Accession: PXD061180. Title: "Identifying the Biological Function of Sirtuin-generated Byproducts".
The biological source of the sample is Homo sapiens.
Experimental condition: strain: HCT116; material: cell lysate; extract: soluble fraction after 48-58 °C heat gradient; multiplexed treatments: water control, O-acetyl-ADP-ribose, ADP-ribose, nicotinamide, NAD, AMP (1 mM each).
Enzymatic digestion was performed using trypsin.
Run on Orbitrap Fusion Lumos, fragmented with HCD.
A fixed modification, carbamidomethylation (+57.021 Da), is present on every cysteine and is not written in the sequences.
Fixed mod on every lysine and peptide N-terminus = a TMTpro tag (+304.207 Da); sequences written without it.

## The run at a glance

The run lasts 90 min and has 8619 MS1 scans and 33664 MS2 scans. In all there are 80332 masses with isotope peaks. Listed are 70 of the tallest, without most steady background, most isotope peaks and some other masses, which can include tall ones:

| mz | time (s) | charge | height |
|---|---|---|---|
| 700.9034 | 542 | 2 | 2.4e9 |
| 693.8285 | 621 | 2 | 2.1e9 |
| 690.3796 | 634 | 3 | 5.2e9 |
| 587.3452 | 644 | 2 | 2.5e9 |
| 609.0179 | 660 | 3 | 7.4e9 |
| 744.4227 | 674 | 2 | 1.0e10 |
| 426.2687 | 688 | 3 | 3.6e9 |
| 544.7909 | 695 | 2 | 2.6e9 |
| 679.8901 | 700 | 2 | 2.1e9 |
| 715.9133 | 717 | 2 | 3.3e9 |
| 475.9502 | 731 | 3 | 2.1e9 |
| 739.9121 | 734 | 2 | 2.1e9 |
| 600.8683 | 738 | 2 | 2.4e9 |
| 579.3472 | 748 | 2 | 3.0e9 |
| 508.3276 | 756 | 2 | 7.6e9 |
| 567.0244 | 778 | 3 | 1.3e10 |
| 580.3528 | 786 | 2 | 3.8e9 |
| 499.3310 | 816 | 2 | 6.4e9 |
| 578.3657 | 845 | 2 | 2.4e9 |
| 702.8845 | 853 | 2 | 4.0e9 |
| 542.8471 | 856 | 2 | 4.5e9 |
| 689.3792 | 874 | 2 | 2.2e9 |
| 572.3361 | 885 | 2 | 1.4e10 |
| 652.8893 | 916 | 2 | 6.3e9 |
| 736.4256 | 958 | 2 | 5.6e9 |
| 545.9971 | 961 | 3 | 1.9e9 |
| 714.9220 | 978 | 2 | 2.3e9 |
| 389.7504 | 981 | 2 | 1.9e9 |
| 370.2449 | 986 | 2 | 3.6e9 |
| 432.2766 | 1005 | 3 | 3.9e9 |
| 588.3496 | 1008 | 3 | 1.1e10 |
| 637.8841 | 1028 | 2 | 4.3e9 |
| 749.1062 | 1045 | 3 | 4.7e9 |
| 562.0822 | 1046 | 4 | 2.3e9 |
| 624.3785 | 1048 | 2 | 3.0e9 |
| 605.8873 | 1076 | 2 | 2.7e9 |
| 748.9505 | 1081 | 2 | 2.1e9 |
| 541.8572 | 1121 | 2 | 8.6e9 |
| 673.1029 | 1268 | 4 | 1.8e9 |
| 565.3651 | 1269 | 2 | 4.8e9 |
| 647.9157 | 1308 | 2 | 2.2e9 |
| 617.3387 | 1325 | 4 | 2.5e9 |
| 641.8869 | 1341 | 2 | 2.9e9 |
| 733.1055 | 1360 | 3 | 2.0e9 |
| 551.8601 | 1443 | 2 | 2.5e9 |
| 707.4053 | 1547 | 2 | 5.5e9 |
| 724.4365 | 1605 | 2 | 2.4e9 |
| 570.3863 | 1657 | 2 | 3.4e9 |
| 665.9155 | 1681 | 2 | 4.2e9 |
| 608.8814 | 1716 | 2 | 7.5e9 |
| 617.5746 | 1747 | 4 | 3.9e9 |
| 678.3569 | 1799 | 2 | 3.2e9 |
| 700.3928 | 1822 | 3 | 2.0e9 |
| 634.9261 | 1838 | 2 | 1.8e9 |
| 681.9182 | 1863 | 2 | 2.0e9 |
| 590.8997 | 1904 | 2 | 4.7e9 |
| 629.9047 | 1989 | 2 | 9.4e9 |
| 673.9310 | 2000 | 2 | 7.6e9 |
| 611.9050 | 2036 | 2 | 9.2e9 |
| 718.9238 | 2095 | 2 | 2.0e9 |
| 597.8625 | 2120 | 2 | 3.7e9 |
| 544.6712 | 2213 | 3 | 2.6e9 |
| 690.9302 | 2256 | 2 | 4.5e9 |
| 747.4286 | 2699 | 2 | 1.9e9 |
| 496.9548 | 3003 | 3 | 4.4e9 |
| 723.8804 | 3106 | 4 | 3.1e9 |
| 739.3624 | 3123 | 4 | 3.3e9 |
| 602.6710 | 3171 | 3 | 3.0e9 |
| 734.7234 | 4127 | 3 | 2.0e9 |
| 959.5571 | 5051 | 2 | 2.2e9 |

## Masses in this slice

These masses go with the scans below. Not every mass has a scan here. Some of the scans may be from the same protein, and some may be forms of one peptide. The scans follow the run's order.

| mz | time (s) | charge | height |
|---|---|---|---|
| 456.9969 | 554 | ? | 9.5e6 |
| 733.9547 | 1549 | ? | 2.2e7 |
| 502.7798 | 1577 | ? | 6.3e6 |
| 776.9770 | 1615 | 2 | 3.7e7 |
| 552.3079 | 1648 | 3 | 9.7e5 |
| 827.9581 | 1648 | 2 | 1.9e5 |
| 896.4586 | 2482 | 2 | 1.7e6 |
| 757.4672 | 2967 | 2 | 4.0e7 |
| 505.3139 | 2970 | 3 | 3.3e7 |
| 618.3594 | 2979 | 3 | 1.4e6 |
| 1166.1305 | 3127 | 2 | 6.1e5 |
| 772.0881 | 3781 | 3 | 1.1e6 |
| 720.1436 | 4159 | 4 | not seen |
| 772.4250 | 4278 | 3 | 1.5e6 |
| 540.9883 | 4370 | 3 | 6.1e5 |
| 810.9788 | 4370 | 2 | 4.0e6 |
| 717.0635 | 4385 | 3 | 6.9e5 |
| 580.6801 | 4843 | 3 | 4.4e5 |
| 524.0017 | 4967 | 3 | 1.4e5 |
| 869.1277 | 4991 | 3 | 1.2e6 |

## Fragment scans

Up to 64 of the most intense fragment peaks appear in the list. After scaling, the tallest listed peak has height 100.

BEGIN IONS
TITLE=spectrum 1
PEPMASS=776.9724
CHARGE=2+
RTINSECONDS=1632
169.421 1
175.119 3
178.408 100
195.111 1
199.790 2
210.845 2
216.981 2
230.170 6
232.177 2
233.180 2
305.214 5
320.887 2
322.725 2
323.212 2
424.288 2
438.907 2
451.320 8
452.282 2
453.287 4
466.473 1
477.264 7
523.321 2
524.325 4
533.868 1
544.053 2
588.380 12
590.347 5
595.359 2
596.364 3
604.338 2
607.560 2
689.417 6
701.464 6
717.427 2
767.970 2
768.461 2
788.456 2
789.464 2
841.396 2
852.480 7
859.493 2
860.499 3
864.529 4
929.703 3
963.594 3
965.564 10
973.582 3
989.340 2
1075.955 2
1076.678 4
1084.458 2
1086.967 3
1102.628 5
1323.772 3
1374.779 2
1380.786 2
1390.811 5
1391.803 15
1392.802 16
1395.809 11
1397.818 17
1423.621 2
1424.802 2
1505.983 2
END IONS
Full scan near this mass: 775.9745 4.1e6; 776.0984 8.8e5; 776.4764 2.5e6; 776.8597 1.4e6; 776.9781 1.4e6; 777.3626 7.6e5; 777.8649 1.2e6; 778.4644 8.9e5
Labelled peaks: y1 = 451.320; y2 = 588.380; y3 = 701.464; y4 = 864.529; y5 = 963.594; y6 = 1076.678; b2 = 477.264; b3 = 590.347; b4 = 689.417; b5 = 852.480; b6 = 965.564; b7 = 1102.628; precursor-H2O²⁺ = 767.970; precursor-NH3²⁺ = 768.461; whole tag = 305.214
Hits:
  GDIVYIHK | very strong, 99%
From: Vinexin (SORBS3, O60504)

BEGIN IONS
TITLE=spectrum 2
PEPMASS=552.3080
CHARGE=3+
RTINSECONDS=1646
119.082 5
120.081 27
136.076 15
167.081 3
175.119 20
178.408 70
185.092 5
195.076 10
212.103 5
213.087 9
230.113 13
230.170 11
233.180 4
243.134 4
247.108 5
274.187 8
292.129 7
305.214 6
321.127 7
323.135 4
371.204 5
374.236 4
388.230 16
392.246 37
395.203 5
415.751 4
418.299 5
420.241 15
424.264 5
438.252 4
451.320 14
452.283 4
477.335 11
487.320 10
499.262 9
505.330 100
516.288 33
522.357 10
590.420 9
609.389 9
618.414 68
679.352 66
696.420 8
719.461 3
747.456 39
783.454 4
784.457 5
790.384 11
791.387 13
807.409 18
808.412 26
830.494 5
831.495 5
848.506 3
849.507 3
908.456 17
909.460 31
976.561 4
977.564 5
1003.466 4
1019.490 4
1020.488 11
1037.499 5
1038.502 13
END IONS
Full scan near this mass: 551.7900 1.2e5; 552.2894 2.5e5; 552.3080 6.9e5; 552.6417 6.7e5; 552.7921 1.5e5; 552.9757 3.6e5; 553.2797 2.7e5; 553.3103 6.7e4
Labelled peaks: y1 = 175.119; y2 = 274.187; y3 = 388.230; y4 = 516.288; y5 = 679.352; y6 = 807.409; y7 = 908.456; y8 = 1037.499; b1 = 392.246; b2 = 505.330; b3 = 618.414; b4 = 747.456; b5 = 848.506; b6 = 976.561; y3-NH3 = 371.204; y4-NH3 = 499.262; y6-NH3 = 790.384; y8-H2O = 1019.490; b2-H2O = 487.320; b5-H2O = 830.494; a2 = 477.335; a3 = 590.420; a4 = 719.461; int. TQ-H2O = 212.103; int. TQ = 230.113; int. LE = 243.134; int. QY = 292.129; imm(Y) = 136.076; whole tag = 305.214; b5+i = 849.507; b6+i = 977.564
Hits:
  SLLETQYQNVR | very strong, 99%
From: N-alpha-acetyltransferase 80 (NAA80, Q93015)

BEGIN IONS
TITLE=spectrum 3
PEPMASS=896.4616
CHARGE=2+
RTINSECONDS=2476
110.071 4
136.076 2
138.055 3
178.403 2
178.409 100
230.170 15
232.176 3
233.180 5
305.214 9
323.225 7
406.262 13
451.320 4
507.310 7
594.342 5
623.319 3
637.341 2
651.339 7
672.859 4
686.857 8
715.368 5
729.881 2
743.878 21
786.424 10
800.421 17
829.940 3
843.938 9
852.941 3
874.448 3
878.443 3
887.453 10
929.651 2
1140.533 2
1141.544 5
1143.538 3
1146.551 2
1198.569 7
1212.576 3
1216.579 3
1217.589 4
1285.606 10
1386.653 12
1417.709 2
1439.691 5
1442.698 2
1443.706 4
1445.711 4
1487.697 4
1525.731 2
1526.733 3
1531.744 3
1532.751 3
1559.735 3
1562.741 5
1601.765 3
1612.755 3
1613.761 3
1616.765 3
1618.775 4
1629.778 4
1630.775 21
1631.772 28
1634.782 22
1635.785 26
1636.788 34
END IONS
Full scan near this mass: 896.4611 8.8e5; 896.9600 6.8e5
Labelled peaks: nothing assigned
Hits: no peptide assigned

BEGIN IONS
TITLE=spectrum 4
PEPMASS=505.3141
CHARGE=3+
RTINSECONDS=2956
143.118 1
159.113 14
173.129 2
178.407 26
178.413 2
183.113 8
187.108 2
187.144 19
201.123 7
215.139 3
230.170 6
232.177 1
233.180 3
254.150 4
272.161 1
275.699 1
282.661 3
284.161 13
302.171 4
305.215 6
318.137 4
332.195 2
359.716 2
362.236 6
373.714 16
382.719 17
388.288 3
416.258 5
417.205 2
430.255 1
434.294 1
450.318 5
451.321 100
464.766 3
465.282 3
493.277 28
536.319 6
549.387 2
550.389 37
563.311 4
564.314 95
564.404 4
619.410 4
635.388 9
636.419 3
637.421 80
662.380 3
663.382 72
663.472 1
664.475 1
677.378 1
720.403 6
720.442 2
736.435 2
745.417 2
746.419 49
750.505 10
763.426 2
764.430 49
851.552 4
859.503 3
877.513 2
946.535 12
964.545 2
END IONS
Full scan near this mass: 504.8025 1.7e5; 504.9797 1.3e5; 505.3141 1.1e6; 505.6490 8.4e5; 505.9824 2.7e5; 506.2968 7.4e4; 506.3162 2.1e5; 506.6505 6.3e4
Labelled peaks: y1 = 451.321; y2 = 550.389; y2²⁺ = 275.699; y3 = 637.421; y4 = 750.505; y5 = 851.552; b1 = 362.236; b2 = 493.277; b3 = 564.314; b4 = 663.382; b5 = 764.430; b6 = 877.513; b7 = 964.545; y1-NH3 = 434.294; y3-H2O = 619.410; b5-H2O = 746.419; b6-H2O = 859.503; b7-H2O = 946.535; a2 = 465.282; a3 = 536.319; a4 = 635.388; a5 = 736.435; int. SV-CO = 159.113; int. VT-CO = 173.129; int. VT-H2O = 183.113; int. SV = 187.108; int. TI-CO = 187.144; int. VT = 201.123; int. TI = 215.139; int. AVT-H2O = 254.150; int. AVT = 272.161; int. TIS-H2O = 284.161; int. TIS = 302.171; whole tag = 305.215
Hits:
  GMAVTISVK | very strong, 99%
From: Interleukin-18 (IL18, Q14116)

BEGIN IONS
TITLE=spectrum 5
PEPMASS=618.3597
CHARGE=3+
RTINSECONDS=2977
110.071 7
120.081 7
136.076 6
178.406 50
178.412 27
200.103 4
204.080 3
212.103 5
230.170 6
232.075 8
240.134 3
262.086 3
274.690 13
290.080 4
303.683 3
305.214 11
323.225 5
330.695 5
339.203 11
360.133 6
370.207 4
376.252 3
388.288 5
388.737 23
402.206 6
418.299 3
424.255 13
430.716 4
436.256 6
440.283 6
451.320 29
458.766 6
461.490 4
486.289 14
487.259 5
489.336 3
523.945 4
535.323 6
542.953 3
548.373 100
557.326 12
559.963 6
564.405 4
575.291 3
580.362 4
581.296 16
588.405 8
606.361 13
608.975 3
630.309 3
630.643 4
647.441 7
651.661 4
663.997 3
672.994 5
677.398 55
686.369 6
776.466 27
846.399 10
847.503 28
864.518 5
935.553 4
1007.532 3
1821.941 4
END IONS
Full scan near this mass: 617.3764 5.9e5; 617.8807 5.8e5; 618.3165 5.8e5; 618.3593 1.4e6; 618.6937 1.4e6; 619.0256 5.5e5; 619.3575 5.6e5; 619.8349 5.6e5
Labelled peaks: y1 = 451.320; y2 = 548.373; y2²⁺ = 274.690; y3 = 647.441; b1 = 436.256; b2 = 535.323; b3 = 606.361; b4 = 677.398; b5 = 776.466; b6 = 847.503; b7 = 1007.532; int. AQ = 200.103; int. AC-CO = 204.080; int. AC = 232.075; int. CAQ = 360.133; whole tag = 305.214
Hits:
  MVAAVACAQVPK | very strong, 99%
From: Methylcrotonoyl-CoA carboxylase beta chain, mitochondrial (MCCC2, Q9HCC0)

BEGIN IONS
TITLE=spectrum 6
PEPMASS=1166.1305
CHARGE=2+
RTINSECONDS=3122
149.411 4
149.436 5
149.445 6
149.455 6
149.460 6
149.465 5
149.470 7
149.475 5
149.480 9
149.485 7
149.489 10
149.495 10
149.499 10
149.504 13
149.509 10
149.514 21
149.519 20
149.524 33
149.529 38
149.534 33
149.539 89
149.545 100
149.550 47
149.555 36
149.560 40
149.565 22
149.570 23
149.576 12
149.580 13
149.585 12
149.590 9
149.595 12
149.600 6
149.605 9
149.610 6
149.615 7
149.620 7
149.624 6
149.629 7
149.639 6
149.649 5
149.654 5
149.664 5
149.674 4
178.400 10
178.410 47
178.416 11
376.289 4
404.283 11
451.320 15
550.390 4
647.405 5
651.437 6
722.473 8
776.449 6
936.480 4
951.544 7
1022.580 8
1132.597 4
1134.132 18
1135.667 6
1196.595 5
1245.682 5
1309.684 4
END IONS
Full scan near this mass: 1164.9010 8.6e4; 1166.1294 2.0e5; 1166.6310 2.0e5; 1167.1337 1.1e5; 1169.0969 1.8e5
Labelled peaks: y1 = 451.320; y2 = 550.390; y3 = 651.437; y4 = 722.473; y6 = 951.544; y7 = 1022.580; y8 = 1135.667; b1 = 404.283; b4 = 647.405; b5 = 776.449; b6 = 936.480; b8 = 1196.595; b9 = 1309.684; b8-CH4SO = 1132.597; b9-CH4SO = 1245.682; a1 = 376.289; precursor-CH4SO²⁺ = 1134.132
Hits:
  VSGVECM[Oxidation]IIANDATVK | strong, 90%
From: Methylcrotonoyl-CoA carboxylase beta chain, mitochondrial (MCCC2, Q9HCC0)

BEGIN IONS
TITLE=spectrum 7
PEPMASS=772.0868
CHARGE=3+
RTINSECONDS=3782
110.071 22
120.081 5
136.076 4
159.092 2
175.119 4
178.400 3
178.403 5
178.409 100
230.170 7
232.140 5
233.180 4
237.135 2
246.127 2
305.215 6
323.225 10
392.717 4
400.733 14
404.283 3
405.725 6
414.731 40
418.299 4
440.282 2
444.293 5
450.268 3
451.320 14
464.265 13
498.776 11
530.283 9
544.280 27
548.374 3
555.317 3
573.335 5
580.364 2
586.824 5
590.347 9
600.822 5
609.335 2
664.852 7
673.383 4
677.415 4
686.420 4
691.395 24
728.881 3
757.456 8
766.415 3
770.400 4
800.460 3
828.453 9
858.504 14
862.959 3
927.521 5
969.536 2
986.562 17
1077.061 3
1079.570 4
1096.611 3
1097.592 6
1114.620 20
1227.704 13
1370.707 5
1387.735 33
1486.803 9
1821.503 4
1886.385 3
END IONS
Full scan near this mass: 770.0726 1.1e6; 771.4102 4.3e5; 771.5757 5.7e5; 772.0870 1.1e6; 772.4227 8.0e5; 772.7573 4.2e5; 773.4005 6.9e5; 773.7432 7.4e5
Labelled peaks: y1 = 175.119; y2 = 232.140; y4 = 444.293; y5 = 573.335; y6 = 686.420; y7 = 757.456; y8 = 858.504; y9 = 986.562; y10 = 1114.620; y11 = 1227.704; y12 = 1387.735; y13 = 1486.803; y15²⁺ = 862.959; b3 = 590.347; b4 = 691.395; b5 = 828.453; b5²⁺ = 414.731; b6 = 927.521; b6²⁺ = 464.265; b7²⁺ = 544.280; b8²⁺ = 600.822; b9²⁺ = 664.852; b10²⁺ = 728.881; y9-NH3 = 969.536; y10-H2O = 1096.611; y10-NH3 = 1097.592; y12-NH3 = 1370.707; b4-H2O = 673.383; b5-H2O²⁺ = 405.725; b11-H2O²⁺ = 770.400; a5 = 800.460; precursor-NH3³⁺ = 766.415; int. HV = 237.135; imm(H) = 110.071; whole tag = 305.215
Hits:
  GVETHVCIQQTALELVGR | very strong, 98%
From: Isochorismatase domain-containing protein 1 (ISOC1, Q96CN7)

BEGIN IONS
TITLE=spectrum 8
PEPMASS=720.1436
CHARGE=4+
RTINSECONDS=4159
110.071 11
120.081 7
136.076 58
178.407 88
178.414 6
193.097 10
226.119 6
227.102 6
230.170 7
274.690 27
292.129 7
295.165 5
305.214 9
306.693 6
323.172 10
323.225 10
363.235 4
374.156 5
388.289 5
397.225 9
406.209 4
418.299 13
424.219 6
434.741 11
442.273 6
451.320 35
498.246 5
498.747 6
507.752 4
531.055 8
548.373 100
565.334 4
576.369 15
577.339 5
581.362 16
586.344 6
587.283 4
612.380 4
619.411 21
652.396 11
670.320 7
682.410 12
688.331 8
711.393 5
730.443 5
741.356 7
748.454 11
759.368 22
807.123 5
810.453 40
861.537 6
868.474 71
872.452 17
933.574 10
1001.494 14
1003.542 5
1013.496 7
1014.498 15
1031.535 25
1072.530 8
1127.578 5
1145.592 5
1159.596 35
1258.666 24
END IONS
Labelled peaks: y1 = 451.320; y2 = 548.373; y2²⁺ = 274.690; y3 = 619.411; y4 = 748.454; y5 = 861.537; y13²⁺ = 810.453; b1 = 418.299; b2 = 581.362; b3 = 682.410; b5 = 868.474; b6 = 1031.535; b7 = 1159.596; b8 = 1258.666; y4-H2O = 730.443; a6 = 1003.542; int. PGA = 226.119; int. YQ = 292.129; int. PPGA = 323.172; int. PPGAT = 424.219; int. PPGATY = 587.283; imm(Y) = 136.076; whole tag = 305.214
Hits:
  LYTEGYQVPPGATYTAIEAPK | very strong, 99%
From: NADH dehydrogenase [ubiquinone] iron-sulfur protein 2, mitochondrial (NDUFS2, O75306)

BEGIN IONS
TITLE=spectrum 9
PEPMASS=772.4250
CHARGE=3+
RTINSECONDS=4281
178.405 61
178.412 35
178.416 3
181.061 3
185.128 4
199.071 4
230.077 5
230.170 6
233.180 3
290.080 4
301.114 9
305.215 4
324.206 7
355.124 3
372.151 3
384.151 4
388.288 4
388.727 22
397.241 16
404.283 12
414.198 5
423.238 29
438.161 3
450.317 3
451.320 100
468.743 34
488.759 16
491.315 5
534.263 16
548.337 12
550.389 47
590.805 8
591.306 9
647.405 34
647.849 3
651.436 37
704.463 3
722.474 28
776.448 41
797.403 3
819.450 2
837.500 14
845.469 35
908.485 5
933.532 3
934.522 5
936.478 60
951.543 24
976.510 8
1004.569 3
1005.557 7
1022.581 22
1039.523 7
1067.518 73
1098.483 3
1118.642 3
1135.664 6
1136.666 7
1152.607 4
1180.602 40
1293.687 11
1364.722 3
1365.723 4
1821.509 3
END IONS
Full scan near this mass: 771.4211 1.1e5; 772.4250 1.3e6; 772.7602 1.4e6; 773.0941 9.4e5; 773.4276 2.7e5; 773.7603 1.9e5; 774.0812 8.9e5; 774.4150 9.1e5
Compared with scan 6, this peptide measures about 15.99 Da lighter. Recurring here: scan 6's b6, y1, y2, y3, y4, y6, y7 and y8. Moved by the same mass: scan 6's b8 to 1180.602, b9 to 1293.687.
Labelled peaks: y1 = 451.320; y2 = 550.389; y3 = 651.436; y4 = 722.474; y5 = 837.500; y6 = 951.543; y7 = 1022.581; y8 = 1135.664; b1 = 404.283; b2 = 491.315; b3 = 548.337; b4 = 647.405; b5 = 776.448; b6 = 936.478; b7 = 1067.518; b8 = 1180.602; b9 = 1293.687; b10 = 1364.722; y4-H2O = 704.463; y6-H2O = 933.532; y6-NH3 = 934.522; y7-H2O = 1004.569; y7-NH3 = 1005.557; y8-NH3 = 1118.642; a6 = 908.485; a7 = 1039.523; a8 = 1152.607; int. IA = 185.128; int. ND = 230.077; int. EC = 290.080; int. AND = 301.114; int. ANDA = 372.151; int. IAND = 414.198; whole tag = 305.215; y8+i = 1136.666; b10+i = 1365.723
Hits:
  VSGVECMIIANDATVK | very strong, 99%
From: Methylcrotonoyl-CoA carboxylase beta chain, mitochondrial (MCCC2, Q9HCC0)

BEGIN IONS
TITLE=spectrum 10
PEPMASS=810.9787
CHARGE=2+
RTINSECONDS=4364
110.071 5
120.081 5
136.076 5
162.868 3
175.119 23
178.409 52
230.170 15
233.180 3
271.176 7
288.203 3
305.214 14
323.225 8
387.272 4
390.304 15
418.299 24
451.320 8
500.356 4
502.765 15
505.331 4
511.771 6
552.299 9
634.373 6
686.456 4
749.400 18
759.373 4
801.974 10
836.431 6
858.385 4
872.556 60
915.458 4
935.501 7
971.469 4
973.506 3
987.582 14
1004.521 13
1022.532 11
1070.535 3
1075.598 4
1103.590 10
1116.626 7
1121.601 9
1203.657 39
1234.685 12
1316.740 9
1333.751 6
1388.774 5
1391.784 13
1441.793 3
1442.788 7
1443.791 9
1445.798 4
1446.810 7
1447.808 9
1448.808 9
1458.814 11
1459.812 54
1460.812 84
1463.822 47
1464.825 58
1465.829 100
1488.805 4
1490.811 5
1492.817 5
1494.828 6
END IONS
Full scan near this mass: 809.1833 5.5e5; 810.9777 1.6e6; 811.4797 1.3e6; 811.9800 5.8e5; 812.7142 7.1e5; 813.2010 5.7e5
Labelled peaks: y1 = 175.119; y2 = 288.203; y3 = 387.272; y4 = 500.356; y6 = 686.456; y8 = 872.556; y9 = 987.582; y10 = 1116.626; y11 = 1203.657; b1 = 418.299; b2 = 505.331; b3 = 634.373; b4 = 749.400; b5 = 836.431; b6 = 935.501; b7 = 1022.532; b8 = 1121.601; b9 = 1234.685; b10 = 1333.751; y2-NH3 = 271.176; b7-H2O = 1004.521; b8-H2O = 1103.590; a1 = 390.304; precursor-H2O²⁺ = 801.974; whole tag = 305.214
Hits:
  LSEDSVSVLVLR | very strong, 99%
From: Kinetochore-associated protein 1 (KNTC1, P50748)

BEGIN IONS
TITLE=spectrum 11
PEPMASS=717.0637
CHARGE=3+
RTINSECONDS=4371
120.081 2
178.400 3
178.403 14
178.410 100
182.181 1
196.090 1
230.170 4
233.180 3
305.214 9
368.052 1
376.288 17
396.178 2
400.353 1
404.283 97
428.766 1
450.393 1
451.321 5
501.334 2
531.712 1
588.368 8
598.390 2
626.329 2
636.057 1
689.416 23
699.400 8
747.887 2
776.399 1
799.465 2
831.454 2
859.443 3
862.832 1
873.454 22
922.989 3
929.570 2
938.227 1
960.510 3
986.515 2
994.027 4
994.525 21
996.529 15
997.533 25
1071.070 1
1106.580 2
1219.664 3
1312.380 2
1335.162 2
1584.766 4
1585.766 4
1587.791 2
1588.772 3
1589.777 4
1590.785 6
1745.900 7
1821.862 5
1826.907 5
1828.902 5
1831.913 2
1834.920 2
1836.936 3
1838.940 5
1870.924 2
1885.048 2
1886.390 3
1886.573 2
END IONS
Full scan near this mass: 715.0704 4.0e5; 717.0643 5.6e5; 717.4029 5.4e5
Labelled peaks: nothing assigned
Hits: no confident match

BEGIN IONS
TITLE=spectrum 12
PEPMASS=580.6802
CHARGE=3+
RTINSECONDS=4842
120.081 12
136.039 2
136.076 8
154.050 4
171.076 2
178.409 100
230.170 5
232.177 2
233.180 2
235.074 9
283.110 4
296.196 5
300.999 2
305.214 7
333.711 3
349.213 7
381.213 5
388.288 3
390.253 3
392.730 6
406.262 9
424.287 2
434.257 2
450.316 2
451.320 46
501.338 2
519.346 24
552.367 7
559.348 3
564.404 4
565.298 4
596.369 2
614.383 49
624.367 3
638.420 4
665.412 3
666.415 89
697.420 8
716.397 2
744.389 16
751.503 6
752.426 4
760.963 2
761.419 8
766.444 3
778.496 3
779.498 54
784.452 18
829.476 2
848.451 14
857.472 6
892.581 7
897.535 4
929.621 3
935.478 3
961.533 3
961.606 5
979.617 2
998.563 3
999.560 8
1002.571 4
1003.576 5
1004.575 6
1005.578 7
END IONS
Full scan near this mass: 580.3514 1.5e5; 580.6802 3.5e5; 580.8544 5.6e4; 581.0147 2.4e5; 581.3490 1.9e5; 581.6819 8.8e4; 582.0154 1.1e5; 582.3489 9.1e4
Labelled peaks: y1 = 451.320; y2 = 614.383; y3 = 761.419; y3²⁺ = 381.213; y4 = 848.451; y5 = 961.533; b1 = 406.262; b2 = 519.346; b3 = 666.415; b4 = 779.498; b5 = 892.581; b6 = 979.617; y2-H2O = 596.369; y3-CH4SO = 697.420; y3-NH3 = 744.389; y3-CH4SO²⁺ = 349.213; y4-CH4SO = 784.452; y5-CH4SO = 897.535; b2-H2O = 501.338; b6-H2O = 961.606; a3 = 638.420; a4 = 751.503; precursor-CH4SO³⁺ = 559.348; int. SM[Oxidation] = 235.074; imm(F) = 120.081; imm(Y) = 136.076; whole tag = 305.214
Hits:
  TIFIISM[Oxidation]YK | very strong, 99%
From: Interleukin-18 (IL18, Q14116)

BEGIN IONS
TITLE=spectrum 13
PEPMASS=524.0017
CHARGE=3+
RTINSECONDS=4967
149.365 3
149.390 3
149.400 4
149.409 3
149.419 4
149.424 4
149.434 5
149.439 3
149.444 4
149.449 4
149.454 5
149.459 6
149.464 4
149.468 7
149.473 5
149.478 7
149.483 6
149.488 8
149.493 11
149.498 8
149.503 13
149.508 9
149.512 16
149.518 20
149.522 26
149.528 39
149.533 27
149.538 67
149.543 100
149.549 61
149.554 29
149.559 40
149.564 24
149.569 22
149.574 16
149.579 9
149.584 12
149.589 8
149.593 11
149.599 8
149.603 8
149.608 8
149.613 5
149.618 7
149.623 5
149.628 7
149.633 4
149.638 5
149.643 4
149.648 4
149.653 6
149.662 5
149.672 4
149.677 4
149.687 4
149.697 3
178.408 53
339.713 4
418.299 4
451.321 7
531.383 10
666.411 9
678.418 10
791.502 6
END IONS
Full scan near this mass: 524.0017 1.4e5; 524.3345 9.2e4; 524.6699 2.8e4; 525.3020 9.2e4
Labelled peaks: y1 = 451.321; y3 = 666.411; b1 = 418.299; b2 = 531.383; b3 = 678.418; b4 = 791.502
Hits:
  LLM[Oxidation]IISQK | strong, 90%
From: Telomeric repeat-binding factor 1 (TERF1, P54274)

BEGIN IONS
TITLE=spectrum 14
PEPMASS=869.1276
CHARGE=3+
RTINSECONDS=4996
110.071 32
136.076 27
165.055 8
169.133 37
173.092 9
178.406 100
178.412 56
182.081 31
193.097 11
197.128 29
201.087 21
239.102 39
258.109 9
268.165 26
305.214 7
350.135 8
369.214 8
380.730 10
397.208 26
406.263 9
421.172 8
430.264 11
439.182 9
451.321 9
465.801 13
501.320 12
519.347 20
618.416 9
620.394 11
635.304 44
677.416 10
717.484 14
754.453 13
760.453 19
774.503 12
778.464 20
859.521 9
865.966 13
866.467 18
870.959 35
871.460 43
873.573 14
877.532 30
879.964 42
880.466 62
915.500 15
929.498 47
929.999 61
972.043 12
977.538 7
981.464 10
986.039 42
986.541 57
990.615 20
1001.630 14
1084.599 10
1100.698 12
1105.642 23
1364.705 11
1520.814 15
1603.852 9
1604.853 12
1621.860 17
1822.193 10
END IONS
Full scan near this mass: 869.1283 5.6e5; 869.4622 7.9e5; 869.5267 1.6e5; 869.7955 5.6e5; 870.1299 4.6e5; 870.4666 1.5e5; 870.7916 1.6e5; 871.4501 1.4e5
Labelled peaks: nothing assigned
Hits: none found

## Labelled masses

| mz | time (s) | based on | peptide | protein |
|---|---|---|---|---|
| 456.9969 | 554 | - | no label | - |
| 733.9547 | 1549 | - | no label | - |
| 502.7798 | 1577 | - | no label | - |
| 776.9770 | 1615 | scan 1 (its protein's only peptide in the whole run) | GDIVYIHK | SORBS3 (rests on one peptide) |
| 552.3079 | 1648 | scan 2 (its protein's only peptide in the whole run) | SLLETQYQNVR | NAA80 (rests on one peptide) |
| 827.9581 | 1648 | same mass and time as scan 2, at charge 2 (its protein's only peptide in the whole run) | SLLETQYQNVR | NAA80 (rests on one peptide) |
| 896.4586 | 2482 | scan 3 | no label | - |
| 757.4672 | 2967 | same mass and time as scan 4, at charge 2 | GMAVTISVK | IL18 |
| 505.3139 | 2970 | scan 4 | GMAVTISVK | IL18 |
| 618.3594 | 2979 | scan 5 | MVAAVACAQVPK | MCCC2 |
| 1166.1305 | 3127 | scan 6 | VSGVECM[Oxidation]IIANDATVK | MCCC2 |
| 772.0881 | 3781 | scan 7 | GVETHVCIQQTALELVGR | ISOC1 |
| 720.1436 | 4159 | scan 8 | LYTEGYQVPPGATYTAIEAPK | NDUFS2 |
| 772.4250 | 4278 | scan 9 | VSGVECMIIANDATVK | MCCC2 |
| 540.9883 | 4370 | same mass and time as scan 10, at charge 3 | LSEDSVSVLVLR | KNTC1 |
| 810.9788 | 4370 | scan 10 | LSEDSVSVLVLR | KNTC1 |
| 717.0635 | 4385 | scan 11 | no label | - |
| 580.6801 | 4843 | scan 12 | TIFIISM[Oxidation]YK | IL18 |
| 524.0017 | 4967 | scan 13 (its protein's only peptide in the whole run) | LLM[Oxidation]IISQK | TERF1 (rests on one peptide) |
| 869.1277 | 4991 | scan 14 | no label | - |

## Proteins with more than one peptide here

- Scans 4 and 12: 2 peptides of Interleukin-18 (IL18, Q14116). These scans cover residues 81-89 and 95-103 of its 193 residues.
- Scans 5, 6 and 9: 2 peptides of Methylcrotonoyl-CoA carboxylase beta chain, mitochondrial (MCCC2, Q9HCC0). These scans cover residues 126-141 and 425-436 of its 563 residues.